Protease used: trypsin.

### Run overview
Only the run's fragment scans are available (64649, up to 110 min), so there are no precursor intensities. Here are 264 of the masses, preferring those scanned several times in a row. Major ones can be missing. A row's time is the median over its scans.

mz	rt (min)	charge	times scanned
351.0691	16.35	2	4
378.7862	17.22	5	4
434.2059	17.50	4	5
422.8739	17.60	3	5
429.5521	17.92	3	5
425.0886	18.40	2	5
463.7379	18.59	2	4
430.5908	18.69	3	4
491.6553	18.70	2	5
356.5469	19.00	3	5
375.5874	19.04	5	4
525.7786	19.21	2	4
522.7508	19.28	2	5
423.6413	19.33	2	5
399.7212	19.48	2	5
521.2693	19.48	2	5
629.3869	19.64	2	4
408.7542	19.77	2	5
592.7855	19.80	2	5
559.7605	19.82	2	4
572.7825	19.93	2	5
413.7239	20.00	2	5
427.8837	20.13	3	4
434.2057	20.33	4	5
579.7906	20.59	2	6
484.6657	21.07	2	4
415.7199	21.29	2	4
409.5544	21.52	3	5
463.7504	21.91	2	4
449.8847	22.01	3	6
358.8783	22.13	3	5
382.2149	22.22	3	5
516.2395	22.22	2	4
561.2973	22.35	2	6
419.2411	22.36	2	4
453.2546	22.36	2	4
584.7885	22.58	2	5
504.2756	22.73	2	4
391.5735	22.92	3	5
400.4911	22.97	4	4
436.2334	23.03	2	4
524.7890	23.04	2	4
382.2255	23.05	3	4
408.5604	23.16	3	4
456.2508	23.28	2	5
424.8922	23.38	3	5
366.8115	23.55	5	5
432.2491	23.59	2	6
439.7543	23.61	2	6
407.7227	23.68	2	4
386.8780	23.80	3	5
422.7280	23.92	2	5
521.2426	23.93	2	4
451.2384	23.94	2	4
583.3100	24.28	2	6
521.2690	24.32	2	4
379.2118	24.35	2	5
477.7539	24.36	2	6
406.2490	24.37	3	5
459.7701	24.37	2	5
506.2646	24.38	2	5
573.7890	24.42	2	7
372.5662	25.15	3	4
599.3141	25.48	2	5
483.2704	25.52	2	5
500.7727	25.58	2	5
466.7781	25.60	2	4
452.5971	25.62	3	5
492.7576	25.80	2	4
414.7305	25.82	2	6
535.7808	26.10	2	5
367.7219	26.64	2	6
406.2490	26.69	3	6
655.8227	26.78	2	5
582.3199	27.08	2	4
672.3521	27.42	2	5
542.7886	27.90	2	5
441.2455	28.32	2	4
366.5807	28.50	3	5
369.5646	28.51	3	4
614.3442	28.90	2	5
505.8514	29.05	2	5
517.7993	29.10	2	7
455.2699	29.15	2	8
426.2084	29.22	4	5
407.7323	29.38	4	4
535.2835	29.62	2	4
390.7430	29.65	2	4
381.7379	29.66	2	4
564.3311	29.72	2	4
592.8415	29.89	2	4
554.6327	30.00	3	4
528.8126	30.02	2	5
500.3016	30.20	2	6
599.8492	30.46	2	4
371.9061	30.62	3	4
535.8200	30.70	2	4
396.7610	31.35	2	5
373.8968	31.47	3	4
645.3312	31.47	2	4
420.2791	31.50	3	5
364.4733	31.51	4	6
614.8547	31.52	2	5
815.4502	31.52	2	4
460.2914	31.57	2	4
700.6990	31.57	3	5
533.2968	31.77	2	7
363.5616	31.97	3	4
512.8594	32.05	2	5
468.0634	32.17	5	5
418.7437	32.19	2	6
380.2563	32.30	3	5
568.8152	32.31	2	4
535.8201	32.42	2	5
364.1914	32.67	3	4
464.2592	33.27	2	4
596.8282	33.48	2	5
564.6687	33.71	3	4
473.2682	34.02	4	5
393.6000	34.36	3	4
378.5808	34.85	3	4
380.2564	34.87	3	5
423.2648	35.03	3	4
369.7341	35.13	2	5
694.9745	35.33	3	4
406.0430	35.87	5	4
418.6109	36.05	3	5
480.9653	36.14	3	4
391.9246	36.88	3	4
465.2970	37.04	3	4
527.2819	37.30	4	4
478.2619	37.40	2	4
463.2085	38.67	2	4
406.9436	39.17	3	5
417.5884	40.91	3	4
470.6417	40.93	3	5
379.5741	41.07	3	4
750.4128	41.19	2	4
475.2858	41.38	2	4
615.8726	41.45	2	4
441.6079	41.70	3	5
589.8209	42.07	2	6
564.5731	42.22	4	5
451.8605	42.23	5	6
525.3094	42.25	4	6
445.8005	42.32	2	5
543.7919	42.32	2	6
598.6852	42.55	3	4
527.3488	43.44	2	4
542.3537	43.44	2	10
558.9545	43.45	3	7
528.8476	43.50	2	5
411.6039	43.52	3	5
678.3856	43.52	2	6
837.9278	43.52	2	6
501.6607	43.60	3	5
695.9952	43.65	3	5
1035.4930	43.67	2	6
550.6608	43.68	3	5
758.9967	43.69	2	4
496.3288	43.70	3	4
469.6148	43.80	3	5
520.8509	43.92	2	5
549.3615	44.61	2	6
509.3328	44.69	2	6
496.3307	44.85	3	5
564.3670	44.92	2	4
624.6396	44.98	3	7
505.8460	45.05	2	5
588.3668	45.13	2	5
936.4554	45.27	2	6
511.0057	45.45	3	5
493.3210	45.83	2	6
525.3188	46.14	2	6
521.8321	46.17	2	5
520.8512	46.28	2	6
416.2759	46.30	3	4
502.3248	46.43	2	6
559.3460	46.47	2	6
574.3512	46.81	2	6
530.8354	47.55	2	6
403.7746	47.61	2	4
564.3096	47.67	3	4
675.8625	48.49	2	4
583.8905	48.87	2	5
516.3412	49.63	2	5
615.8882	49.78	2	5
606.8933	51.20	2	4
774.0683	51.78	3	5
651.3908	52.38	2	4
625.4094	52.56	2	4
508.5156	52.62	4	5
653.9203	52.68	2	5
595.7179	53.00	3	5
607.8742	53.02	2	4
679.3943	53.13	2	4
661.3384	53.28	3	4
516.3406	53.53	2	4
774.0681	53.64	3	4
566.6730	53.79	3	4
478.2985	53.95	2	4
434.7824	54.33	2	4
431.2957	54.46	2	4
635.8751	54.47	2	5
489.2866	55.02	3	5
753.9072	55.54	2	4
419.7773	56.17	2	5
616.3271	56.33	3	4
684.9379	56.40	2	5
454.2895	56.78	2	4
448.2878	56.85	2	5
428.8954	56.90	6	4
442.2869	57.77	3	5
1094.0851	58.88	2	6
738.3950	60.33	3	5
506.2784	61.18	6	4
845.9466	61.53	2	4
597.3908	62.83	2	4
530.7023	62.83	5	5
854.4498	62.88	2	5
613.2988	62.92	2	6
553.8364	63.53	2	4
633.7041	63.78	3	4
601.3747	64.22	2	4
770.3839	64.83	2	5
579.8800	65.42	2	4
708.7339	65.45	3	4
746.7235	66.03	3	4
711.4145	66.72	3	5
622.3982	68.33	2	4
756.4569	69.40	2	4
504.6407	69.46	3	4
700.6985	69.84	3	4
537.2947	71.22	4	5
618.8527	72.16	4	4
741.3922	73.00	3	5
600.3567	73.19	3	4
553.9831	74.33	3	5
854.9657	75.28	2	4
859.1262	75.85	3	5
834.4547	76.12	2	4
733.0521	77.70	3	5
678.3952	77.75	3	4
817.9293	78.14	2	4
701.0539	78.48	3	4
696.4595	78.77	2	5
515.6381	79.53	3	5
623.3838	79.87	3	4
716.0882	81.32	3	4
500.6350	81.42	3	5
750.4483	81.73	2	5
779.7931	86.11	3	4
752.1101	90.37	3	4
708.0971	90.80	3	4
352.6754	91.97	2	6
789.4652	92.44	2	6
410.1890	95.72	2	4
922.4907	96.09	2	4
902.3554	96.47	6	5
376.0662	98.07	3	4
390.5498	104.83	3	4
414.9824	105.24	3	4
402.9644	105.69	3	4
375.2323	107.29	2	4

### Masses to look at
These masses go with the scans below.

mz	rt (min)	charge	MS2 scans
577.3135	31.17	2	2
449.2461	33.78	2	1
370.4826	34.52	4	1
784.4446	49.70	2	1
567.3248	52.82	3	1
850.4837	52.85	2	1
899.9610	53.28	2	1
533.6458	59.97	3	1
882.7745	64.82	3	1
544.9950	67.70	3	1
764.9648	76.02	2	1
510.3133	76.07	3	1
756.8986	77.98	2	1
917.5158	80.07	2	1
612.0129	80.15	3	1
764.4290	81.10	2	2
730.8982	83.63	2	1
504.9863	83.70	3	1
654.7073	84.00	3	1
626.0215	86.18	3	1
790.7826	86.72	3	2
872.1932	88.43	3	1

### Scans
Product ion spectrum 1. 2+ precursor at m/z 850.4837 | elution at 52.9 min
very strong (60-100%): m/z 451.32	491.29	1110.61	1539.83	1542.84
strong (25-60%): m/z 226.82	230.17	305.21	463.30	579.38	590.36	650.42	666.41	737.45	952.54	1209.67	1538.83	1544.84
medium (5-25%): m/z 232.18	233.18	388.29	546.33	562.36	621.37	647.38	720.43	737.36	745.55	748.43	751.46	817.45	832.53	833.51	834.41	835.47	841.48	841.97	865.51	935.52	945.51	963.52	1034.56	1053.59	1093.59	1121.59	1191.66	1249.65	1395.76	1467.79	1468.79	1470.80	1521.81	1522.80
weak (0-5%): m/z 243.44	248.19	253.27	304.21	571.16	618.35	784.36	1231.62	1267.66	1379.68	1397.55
Top hit: [TMTpro]-WVGTSQASQK[TMTpro] (confident, 99%)
Peaks accounted for: tag ion (305.21), y(1) (451.32), a(1) (463.30), b(1) (491.29), y(2) (579.38), b(2) (590.36), b(3) (647.38), y(3) (666.41), y(4) (737.45), b(4) (748.43), b(5)-H2O (817.45), b(5) (835.47), precursor-H2O++ (841.48), precursor-NH3++ (841.97), y(5) (865.51), a(6) (935.52), b(6)-H2O (945.51), y(6) (952.54), b(6) (963.52), b(7) (1034.56), y(7) (1053.59), y(8)-NH3 (1093.59), y(8) (1110.61), b(8) (1121.59), y(9)-H2O (1191.66), y(9) (1209.67), b(9) (1249.65)

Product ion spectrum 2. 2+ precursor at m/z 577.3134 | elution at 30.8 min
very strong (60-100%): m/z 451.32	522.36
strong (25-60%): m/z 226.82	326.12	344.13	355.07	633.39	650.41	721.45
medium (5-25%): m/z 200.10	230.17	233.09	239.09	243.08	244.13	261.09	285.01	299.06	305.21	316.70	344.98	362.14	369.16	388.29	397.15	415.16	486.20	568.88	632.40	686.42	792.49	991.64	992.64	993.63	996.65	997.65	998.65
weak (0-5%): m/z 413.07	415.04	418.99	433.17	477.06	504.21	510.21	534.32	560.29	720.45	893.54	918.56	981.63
Top hit: EMTAAQAK[TMTpro] (confident, 99%)
Peaks accounted for: internal AQ (200.10), a(2) (233.09), b(2)-H2O (243.08), internal TAA (244.13), b(2) (261.09), tag ion (305.21), b(3)-H2O (344.13), b(3) (362.14), b(4)-H2O (415.16), b(4) (433.17), y(1) (451.32), b(5)-H2O (486.20), b(5) (504.21), y(2) (522.36), y(3)-H2O (632.40), y(3)-NH3 (633.39), y(3) (650.41), y(4) (721.45), y(5) (792.49), y(6) (893.54)

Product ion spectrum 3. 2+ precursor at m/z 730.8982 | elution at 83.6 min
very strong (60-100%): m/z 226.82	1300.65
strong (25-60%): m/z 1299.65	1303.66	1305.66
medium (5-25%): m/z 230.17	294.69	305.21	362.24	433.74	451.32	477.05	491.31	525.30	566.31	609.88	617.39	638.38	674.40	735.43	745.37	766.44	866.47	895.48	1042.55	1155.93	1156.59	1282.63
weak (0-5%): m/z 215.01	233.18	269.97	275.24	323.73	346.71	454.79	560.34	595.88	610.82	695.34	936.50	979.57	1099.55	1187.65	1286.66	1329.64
Top hit: [TMTpro]-GYIQEFLMR (confident, 99%)
Peaks accounted for: tag ion (305.21), b(1) (362.24), b(2) (525.30), y(4) (566.31), b(3) (638.38), y(5) (695.34), b(4) (766.44), b(5) (895.48), y(7) (936.50), b(6) (1042.55), y(8) (1099.55), b(8) (1286.66)

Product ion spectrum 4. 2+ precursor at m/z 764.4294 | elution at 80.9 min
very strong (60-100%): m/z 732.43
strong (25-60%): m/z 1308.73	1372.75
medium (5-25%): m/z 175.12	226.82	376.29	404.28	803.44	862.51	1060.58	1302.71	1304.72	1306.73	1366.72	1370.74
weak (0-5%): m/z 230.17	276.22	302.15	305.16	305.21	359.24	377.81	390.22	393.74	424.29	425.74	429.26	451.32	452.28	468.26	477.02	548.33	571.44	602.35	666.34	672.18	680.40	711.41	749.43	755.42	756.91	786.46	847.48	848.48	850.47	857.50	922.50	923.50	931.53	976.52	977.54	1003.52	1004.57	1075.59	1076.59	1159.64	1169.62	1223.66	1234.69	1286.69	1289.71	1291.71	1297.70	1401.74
Top hit: [TMTpro]-VM[Oxidation]DLAAFTLAR (probable, 90%)
Peaks accounted for: y(1) (175.12), tag ion (305.21), y(3) (359.24), a(1) (376.29), b(1) (404.28), b(3)-CH4SO (602.35), b(3) (666.34), precursor-CH4SO++ (732.43), y(7) (749.43), precursor-H2O++ (755.42), b(5)-CH4SO (786.46), b(5) (850.47), b(6)-CH4SO (857.50), y(8) (862.51), y(9) (977.54), b(7)-CH4SO (1004.57), y(10)-CH4SO (1060.58), b(8) (1169.62)
Another precursor seems to contribute: [TMTpro]-FVEGGQLGIFR, 2+, precursor 763.94. Ions: b(3) (680.40), y(8) (847.48), b(6) (922.50), y(9) (976.52), y(10) (1075.59)

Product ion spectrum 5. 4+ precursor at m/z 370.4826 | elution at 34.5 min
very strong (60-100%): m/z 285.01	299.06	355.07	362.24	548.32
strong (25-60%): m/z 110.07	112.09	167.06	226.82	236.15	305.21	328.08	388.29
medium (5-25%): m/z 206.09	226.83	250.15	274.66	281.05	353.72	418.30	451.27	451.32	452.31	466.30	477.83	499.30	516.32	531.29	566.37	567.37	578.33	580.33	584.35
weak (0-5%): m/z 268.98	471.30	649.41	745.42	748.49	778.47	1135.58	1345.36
Top hit: [TMTpro]-GHK[TMTpro]PLYR (probable, 95%)
Peaks accounted for: imm H (110.07), imm R-NH3 (112.09), b(2)++ (250.15), y(4)++ (274.66), tag ion (305.21), b(1) (362.24), y(3) (451.27), b(3)++ (466.30), a(2) (471.30), b(2) (499.30), y(4)-NH3 (531.29), y(4) (548.32)

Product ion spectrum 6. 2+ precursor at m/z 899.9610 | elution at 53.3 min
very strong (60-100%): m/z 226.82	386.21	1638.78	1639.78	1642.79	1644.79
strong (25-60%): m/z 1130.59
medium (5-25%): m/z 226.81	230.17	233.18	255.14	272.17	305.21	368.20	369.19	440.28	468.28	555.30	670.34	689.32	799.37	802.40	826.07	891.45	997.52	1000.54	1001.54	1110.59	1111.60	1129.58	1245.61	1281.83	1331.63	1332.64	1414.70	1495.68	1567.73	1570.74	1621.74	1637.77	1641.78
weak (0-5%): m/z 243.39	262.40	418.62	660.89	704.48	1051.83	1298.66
Top hit: [TMTpro]-YSDEVVITSDNPR (confident, 99%)
Peaks accounted for: y(2)-NH3 (255.14), y(2) (272.17), tag ion (305.21), y(3)-H2O (368.20), y(3)-NH3 (369.19), y(3) (386.21), a(1) (440.28), b(1) (468.28), b(2) (555.30), b(3) (670.34), y(6) (689.32), b(4) (799.37), y(7) (802.40), precursor-NH3++ (891.45), b(6) (997.52), y(9) (1000.54), y(9) 13C (1001.54), b(7) (1110.59), y(10) (1129.58), b(9) (1298.66), y(12) (1331.63), y(12) 13C (1332.64)

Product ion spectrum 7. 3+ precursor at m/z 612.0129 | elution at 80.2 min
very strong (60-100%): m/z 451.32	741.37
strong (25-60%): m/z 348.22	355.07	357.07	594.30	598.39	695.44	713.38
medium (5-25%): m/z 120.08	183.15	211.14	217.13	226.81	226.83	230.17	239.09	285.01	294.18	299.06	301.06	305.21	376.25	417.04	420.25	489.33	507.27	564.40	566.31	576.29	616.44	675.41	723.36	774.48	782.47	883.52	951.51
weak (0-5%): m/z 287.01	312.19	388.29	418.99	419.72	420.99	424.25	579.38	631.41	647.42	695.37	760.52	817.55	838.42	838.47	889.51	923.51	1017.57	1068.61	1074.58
Top hit: [TMTpro]-DSSFPLTSPFK[TMTpro] (confident, 99%)
Peaks accounted for: imm F (120.08), internal PL-CO (183.15), internal PL (211.14), internal PLT-H2O (294.18), tag ion (305.21), internal PLT (312.19), y(3)++ (348.22), y(1) (451.32), b(2) (507.27), a(3) (566.31), b(3)-H2O (576.29), b(3) (594.30), y(2) (598.39), y(3) (695.44), a(4) (713.38), b(4)-H2O (723.36), b(4) (741.37), y(4) (782.47), b(5) (838.42), y(5) (883.52), a(6) (923.51), b(6) (951.51)
Another precursor seems to contribute: [TMTpro]-AIWVDQGPVLK[TMTpro], 3+, precursor 612.04. Ions: b(2) (489.33), y(2) (564.40), b(3) (675.41), y(4) (760.52), b(4) (774.48), y(5) (817.55), b(5) (889.51), b(6) (1017.57)

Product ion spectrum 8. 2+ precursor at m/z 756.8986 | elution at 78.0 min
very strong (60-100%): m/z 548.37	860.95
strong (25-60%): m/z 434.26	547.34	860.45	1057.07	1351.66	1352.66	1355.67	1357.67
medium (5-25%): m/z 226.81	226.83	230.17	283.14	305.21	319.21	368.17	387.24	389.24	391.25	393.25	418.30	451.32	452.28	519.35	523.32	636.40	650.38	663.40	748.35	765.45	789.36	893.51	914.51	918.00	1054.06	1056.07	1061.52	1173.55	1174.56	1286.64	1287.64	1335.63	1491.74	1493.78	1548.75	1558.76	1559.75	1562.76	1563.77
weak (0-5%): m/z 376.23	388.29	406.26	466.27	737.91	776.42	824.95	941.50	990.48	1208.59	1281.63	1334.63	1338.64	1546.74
Top hit: [TMTpro]-FALEQWQMR (probable, 90%)
Peaks accounted for: tag ion (305.21), b(1) (452.28), b(2) (523.32), b(3) (636.40), y(5) (748.35), b(4) (765.45), b(5) (893.51), y(7) (990.48), y(8) (1061.52)

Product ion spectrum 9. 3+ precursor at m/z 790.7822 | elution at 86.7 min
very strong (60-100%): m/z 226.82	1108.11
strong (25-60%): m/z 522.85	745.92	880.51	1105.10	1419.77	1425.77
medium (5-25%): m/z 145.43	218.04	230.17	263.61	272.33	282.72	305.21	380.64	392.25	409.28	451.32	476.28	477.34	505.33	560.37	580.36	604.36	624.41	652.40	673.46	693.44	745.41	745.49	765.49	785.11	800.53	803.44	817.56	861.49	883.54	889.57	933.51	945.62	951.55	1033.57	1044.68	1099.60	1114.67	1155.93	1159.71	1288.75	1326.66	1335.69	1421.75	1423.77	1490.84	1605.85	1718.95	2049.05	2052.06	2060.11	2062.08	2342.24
Top hit: [TMTpro]-SLFLDAMEDVQPLK[TMTpro]R (confident, 99%)
Peaks accounted for: tag ion (305.21), b(1) (392.25), y(4)++ (409.28), a(2) (477.34), b(2) (505.33), y(6)++ (522.85), y(7)++ (580.36), a(3) (624.41), b(3) (652.40), y(10)++ (745.92), b(4) (765.49), precursor-NH3+++ (785.11), y(4)-NH3 (800.53), y(11)++ (803.44), y(4) (817.56), b(5) (880.51), y(13)++ (933.51), y(5) (945.62), b(6) (951.55), y(6) (1044.68), y(7) (1159.71), y(8) (1288.75), b(9) (1326.66), y(10) (1490.84), y(11) (1605.85), y(12) (1718.95)

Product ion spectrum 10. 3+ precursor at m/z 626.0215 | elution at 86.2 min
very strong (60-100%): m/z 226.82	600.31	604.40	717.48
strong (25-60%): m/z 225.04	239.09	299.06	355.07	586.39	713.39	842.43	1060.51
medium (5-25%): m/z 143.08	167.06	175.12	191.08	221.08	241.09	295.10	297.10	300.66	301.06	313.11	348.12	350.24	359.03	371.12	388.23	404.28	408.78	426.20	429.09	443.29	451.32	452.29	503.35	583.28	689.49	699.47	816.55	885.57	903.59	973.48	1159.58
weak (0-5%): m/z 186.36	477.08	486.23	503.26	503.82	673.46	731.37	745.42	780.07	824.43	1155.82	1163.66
Top hit: [TMTpro]-VVTLVSMELPDNVR (confident, 99%)
Peaks accounted for: y(1) (175.12), y(5)++ (300.66), internal SME (348.12), y(3) (388.23), b(1) (404.28), internal PDNV (426.20), y(4)-NH3 (486.23), y(4) (503.26), b(2) (503.35), y(5)-NH3 (583.28), b(3)-H2O (586.39), y(5) (600.31), b(3) (604.40), a(4) (689.49), b(4)-H2O (699.47), y(6) (713.39), b(4) (717.48), b(5) (816.55), y(7)-H2O (824.43), y(7) (842.43), b(6)-H2O (885.57), b(6) (903.59), y(8) (973.48), y(9) (1060.51), y(10) (1159.58), b(8) (1163.66)

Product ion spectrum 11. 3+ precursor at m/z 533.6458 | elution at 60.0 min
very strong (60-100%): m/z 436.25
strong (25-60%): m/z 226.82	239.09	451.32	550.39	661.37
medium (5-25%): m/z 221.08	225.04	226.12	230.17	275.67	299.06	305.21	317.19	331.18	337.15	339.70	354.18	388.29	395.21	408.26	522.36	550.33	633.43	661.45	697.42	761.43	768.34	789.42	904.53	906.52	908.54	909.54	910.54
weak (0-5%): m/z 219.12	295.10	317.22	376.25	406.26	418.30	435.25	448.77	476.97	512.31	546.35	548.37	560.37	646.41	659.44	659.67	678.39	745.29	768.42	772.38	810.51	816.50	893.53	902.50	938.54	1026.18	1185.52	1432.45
Top hit: [TMTpro]-MPQQIM[Oxidation]VK[TMTpro] (confident, 99%)
Peaks accounted for: internal PQ (226.12), tag ion (305.21), internal PQQ (354.18), a(1) (408.26), b(1) (436.25), y(1) (451.32), precursor-CH4SO+++ (512.31), y(2) (550.39), y(3)-CH4SO (633.43), b(3) (661.37), y(3) (697.42), a(4) (761.43), b(4) (789.42), y(4) (810.51), b(5) (902.50)

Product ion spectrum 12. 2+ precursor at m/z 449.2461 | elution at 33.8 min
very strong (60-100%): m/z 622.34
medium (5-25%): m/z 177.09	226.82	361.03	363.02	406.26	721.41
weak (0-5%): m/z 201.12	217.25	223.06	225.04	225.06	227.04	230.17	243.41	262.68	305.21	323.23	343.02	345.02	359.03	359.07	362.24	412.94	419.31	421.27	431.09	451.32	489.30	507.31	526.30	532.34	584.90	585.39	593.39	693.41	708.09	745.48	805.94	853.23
Top hit: no confident match

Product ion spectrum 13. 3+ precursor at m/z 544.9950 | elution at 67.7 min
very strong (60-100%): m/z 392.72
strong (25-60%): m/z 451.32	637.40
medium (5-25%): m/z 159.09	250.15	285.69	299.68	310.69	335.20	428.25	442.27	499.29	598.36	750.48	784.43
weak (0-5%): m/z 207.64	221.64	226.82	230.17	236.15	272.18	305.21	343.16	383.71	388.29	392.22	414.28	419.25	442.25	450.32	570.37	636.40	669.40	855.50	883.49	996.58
Top hit: [TMTpro]-HGVADVLWK[TMTpro] (confident, 99%)
Peaks accounted for: imm W (159.09), b(1)++ (221.64), b(2)++ (250.15), b(3)++ (299.68), tag ion (305.21), y(2)-NH3++ (310.69), b(4)++ (335.20), internal GVAD (343.16), b(5)-H2O++ (383.71), b(5)++ (392.72), a(1) (414.28), b(1) (442.27), y(1) (451.32), b(2) (499.29), a(3) (570.37), b(3) (598.36), y(2) (637.40), b(4) (669.40), y(3) (750.48), b(5) (784.43), a(6) (855.50), b(6) (883.49), b(7) (996.58)

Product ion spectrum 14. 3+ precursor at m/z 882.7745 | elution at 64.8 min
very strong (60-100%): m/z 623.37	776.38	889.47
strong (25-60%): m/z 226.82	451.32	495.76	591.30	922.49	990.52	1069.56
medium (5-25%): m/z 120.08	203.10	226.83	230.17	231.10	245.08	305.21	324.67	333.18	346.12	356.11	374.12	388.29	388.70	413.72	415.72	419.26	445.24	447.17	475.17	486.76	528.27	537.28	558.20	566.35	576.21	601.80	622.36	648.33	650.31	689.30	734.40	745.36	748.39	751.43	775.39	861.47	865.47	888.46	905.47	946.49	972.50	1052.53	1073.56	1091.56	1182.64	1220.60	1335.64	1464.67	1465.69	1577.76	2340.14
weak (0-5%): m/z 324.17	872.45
Top hit: [TMTpro]-NGDGQITTEDELFGNQGDK[TMTpro] (confident, 99%)
Peaks accounted for: imm F (120.08), internal TT (203.10), internal TE (231.10), internal ED (245.08), tag ion (305.21), internal TED (346.12), internal EDE-H2O (356.11), internal EDE (374.12), b(1) (419.26), internal TTED (447.17), y(1) (451.32), internal TEDE (475.17), y(2) (566.35), b(3) (591.30), y(3) (623.37), b(4) (648.33), y(4)-NH3 (734.40), a(5) (748.39), y(4) (751.43), b(5) (776.38), a(6) (861.47), y(5) (865.47), b(6)-NH3 (872.45), b(6) (889.47), y(6)-NH3 (905.47), y(6) (922.49), b(7)-H2O (972.50), b(7) (990.52), y(7)-NH3 (1052.53), y(7) (1069.56), b(8)-H2O (1073.56), b(8) (1091.56), y(8) (1182.64), b(9) (1220.60), b(10) (1335.64), b(11) (1464.67), b(12) (1577.76)

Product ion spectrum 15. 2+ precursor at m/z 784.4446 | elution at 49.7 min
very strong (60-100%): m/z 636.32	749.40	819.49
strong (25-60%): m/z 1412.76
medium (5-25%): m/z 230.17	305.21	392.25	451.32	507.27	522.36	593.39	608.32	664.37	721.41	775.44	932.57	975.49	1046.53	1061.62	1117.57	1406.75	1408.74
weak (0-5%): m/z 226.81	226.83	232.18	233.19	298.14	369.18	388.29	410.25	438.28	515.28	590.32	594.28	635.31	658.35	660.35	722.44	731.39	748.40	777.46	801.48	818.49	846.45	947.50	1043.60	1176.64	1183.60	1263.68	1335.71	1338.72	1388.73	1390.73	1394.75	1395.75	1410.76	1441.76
Top hit: [TMTpro]-SDEIPEAAK[TMTpro] (confident, 99%)
Peaks accounted for: internal PEA (298.14), tag ion (305.21), internal PEAA (369.18), b(1) (392.25), y(1) (451.32), b(2) (507.27), y(2) (522.36), y(3) (593.39), a(3) (608.32), b(3) (636.32), a(4) (721.41), y(4) (722.44), b(4)-H2O (731.39), b(4) (749.40), precursor-H2O++ (775.44), y(5)-H2O (801.48), y(5) (819.49), b(5) (846.45), y(6) (932.57), a(6) (947.50), b(6) (975.49), y(7)-H2O (1043.60), b(7) (1046.53), y(7) (1061.62), b(8) (1117.57), y(8) (1176.64)

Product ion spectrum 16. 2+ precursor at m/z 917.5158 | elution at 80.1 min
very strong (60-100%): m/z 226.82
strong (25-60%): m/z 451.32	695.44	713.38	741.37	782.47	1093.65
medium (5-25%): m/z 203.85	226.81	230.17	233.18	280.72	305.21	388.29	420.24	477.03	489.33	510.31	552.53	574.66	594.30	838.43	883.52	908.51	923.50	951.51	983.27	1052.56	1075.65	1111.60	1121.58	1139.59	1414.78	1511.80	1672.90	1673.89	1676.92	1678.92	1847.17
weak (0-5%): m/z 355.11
The same neutral mass as scan 7, at another charge and at about the same time. Recurring here: that scan's b(3), b(4), b(5), b(6), y(1), y(3), y(4) and y(5).
Top hit: [TMTpro]-DSSFPLTSPFK[TMTpro] (confident, 99%)
Peaks accounted for: tag ion (305.21), b(1) (420.24), y(1) (451.32), b(3) (594.30), y(3) (695.44), a(4) (713.38), b(4) (741.37), y(4) (782.47), b(5) (838.43), y(5) (883.52), precursor-H2O++ (908.51), b(6) (951.51), b(7) (1052.56), y(7)-H2O (1075.65), y(7) (1093.65), a(8) (1111.60), b(8)-H2O (1121.58), b(8) (1139.59), y(10) (1414.78)

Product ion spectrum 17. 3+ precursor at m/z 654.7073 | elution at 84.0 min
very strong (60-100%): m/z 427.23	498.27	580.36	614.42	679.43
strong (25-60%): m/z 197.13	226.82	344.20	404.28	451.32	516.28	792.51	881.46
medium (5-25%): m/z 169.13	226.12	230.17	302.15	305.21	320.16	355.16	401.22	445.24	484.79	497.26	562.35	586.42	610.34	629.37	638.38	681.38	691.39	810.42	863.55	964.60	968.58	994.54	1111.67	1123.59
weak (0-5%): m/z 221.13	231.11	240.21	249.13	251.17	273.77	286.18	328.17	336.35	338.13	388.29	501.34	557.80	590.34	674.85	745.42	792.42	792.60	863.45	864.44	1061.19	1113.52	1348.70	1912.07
Top hit: [TMTpro]-VPLPQEIAEAIGQHR (confident, 99%)
Peaks accounted for: tag ion (305.21), internal PQE (355.16), b(1) (404.28), y(4) (497.26), b(2) (501.34), a(3) (586.42), y(5) (610.34), b(3) (614.42), y(12)++ (674.85), y(6) (681.38), y(7)-H2O (792.42), y(7) (810.42), y(8)-H2O (863.45), y(8)-NH3 (864.44), y(8) (881.46), b(6) (968.58), y(9) (994.54), y(10) (1123.59), y(12) (1348.70)

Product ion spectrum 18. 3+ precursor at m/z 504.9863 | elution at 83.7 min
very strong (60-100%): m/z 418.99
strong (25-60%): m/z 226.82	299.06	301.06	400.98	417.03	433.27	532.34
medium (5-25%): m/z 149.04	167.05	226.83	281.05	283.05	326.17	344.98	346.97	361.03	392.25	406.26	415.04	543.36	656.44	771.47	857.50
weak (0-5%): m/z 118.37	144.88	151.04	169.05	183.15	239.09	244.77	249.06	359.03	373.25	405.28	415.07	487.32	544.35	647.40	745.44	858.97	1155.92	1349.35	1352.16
Top hit: [TMTpro]-QVPLDLGLVVR (confident, 99%)
Peaks accounted for: y(3) (373.25), a(1) (405.28), b(1) (433.27), b(2) (532.34), y(5) (543.36), y(6) (656.44), y(7) (771.47), b(5) (857.50)

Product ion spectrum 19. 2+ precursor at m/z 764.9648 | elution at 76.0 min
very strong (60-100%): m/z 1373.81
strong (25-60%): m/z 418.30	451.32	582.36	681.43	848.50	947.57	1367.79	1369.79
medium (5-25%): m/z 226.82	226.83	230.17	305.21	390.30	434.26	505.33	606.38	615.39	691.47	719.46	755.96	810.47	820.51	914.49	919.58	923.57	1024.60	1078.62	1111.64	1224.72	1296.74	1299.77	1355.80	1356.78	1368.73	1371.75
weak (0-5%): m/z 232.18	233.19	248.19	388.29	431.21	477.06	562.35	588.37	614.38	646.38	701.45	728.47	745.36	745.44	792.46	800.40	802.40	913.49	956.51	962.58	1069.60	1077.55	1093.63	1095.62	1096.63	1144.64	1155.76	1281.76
Top hit: [TMTpro]-LSTLEVMK[TMTpro] (confident, 99%)
Peaks accounted for: tag ion (305.21), a(1) (390.30), b(1) (418.30), internal STLE (431.21), y(1) (451.32), b(2) (505.33), y(2) (582.36), b(3)-H2O (588.37), b(3) (606.38), y(3) (681.43), a(4) (691.47), b(4)-H2O (701.45), b(4) (719.46), precursor-H2O++ (755.96), y(4)-H2O (792.46), y(4) (810.47), a(5) (820.51), b(5) (848.50), a(6) (919.58), b(6) (947.57), y(6) (1024.60), b(7) (1078.62), y(7)-H2O (1093.63), y(7) (1111.64)

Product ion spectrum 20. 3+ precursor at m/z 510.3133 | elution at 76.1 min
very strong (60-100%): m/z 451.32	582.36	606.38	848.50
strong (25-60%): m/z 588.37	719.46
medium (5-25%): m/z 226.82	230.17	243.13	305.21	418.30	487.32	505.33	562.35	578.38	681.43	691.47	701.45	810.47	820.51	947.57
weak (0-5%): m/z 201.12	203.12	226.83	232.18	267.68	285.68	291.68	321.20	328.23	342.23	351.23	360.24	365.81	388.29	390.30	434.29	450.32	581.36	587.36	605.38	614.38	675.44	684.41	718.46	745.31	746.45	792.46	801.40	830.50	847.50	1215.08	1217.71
Same neutral mass as scan 19, at another charge and at about the same time. Shared peaks include scan 19's b(3), b(4), b(5), b(6), y(1), y(2), y(3) and y(4).
Top hit: [TMTpro]-LSTLEVMK[TMTpro] (confident, 99%)
Peaks accounted for: internal LE (243.13), y(2)++ (291.68), tag ion (305.21), a(1) (390.30), b(1) (418.30), y(1)-NH3 (434.29), y(1) (451.32), b(2)-H2O (487.32), b(2) (505.33), a(3) (578.38), y(2) (582.36), b(3)-H2O (588.37), b(3) (606.38), y(3) (681.43), a(4) (691.47), b(4)-H2O (701.45), b(4) (719.46), y(4)-H2O (792.46), y(4) (810.47), a(5) (820.51), b(5)-H2O (830.50), b(5) (848.50), b(6) (947.57)

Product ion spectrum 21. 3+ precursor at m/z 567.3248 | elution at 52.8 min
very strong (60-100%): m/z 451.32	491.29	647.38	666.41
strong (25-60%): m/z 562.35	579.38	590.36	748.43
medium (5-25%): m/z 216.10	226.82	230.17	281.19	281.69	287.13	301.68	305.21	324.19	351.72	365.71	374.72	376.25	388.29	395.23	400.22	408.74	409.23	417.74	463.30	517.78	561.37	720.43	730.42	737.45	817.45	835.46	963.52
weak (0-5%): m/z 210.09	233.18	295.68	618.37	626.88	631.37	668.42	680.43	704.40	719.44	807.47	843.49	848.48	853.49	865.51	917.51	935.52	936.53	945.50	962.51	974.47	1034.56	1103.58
The same neutral mass as scan 1, in a different charge state and at about the same time. Shared peaks include scan 1's b(5), b(6), b(7), y(1), y(2), y(3), y(4) and y(5).
Top hit: [TMTpro]-WVGTSQASQK[TMTpro] (confident, 99%)
Peaks accounted for: internal SQ (216.10), internal SQA (287.13), tag ion (305.21), y(1) (451.32), a(1) (463.30), b(1) (491.29), y(2)-H2O (561.37), y(2)-NH3 (562.35), y(2) (579.38), b(2) (590.36), b(3) (647.38), y(3) (666.41), y(4)-H2O (719.44), a(4) (720.43), b(4)-H2O (730.42), y(4) (737.45), b(4) (748.43), a(5) (807.47), b(5)-H2O (817.45), b(5) (835.46), y(5)-NH3 (848.48), y(5) (865.51), a(6) (935.52), b(6)-H2O (945.50), b(6) (963.52), b(7) (1034.56), b(8)-H2O (1103.58)

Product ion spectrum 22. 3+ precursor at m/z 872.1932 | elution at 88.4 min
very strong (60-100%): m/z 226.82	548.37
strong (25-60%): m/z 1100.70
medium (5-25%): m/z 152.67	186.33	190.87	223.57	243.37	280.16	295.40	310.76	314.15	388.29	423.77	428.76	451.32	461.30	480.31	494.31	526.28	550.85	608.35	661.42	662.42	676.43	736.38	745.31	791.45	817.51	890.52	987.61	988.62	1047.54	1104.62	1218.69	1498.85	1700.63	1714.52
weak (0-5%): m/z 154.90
Top hit: LK[TMTpro]DGVGLLPTVLDVVENPK[TMTpro] (confident, 99%)
Peaks accounted for: b(6)-H2O++ (428.76), y(1) (451.32), b(7)++ (494.31), internal PTVLD (526.28), y(2) (548.37), b(8)++ (550.85), b(3) (661.42), y(3) (662.42), y(4) (791.45), b(5) (817.51), y(5) (890.52), b(7) (987.61), b(8) (1100.70), y(7) (1104.62)

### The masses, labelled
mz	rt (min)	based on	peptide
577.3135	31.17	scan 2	EMTAAQAK[TMTpro]
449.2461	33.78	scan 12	no label
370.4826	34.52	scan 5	[TMTpro]-GHK[TMTpro]PLYR
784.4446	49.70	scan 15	[TMTpro]-SDEIPEAAK[TMTpro]
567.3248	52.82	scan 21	[TMTpro]-WVGTSQASQK[TMTpro]
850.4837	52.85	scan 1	[TMTpro]-WVGTSQASQK[TMTpro]
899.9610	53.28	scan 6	[TMTpro]-YSDEVVITSDNPR
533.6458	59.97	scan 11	[TMTpro]-MPQQIM[Oxidation]VK[TMTpro]
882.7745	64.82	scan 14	[TMTpro]-NGDGQITTEDELFGNQGDK[TMTpro]
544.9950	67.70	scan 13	[TMTpro]-HGVADVLWK[TMTpro]
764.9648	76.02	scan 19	[TMTpro]-LSTLEVMK[TMTpro]
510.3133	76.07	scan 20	[TMTpro]-LSTLEVMK[TMTpro]
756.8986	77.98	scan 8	[TMTpro]-FALEQWQMR
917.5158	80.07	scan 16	[TMTpro]-DSSFPLTSPFK[TMTpro]
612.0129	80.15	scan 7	[TMTpro]-DSSFPLTSPFK[TMTpro]
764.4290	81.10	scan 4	[TMTpro]-VM[Oxidation]DLAAFTLAR
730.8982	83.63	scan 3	[TMTpro]-GYIQEFLMR
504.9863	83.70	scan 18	[TMTpro]-QVPLDLGLVVR
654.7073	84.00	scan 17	[TMTpro]-VPLPQEIAEAIGQHR
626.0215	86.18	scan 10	[TMTpro]-VVTLVSMELPDNVR
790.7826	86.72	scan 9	[TMTpro]-SLFLDAMEDVQPLK[TMTpro]R
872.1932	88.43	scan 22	LK[TMTpro]DGVGLLPTVLDVVENPK[TMTpro]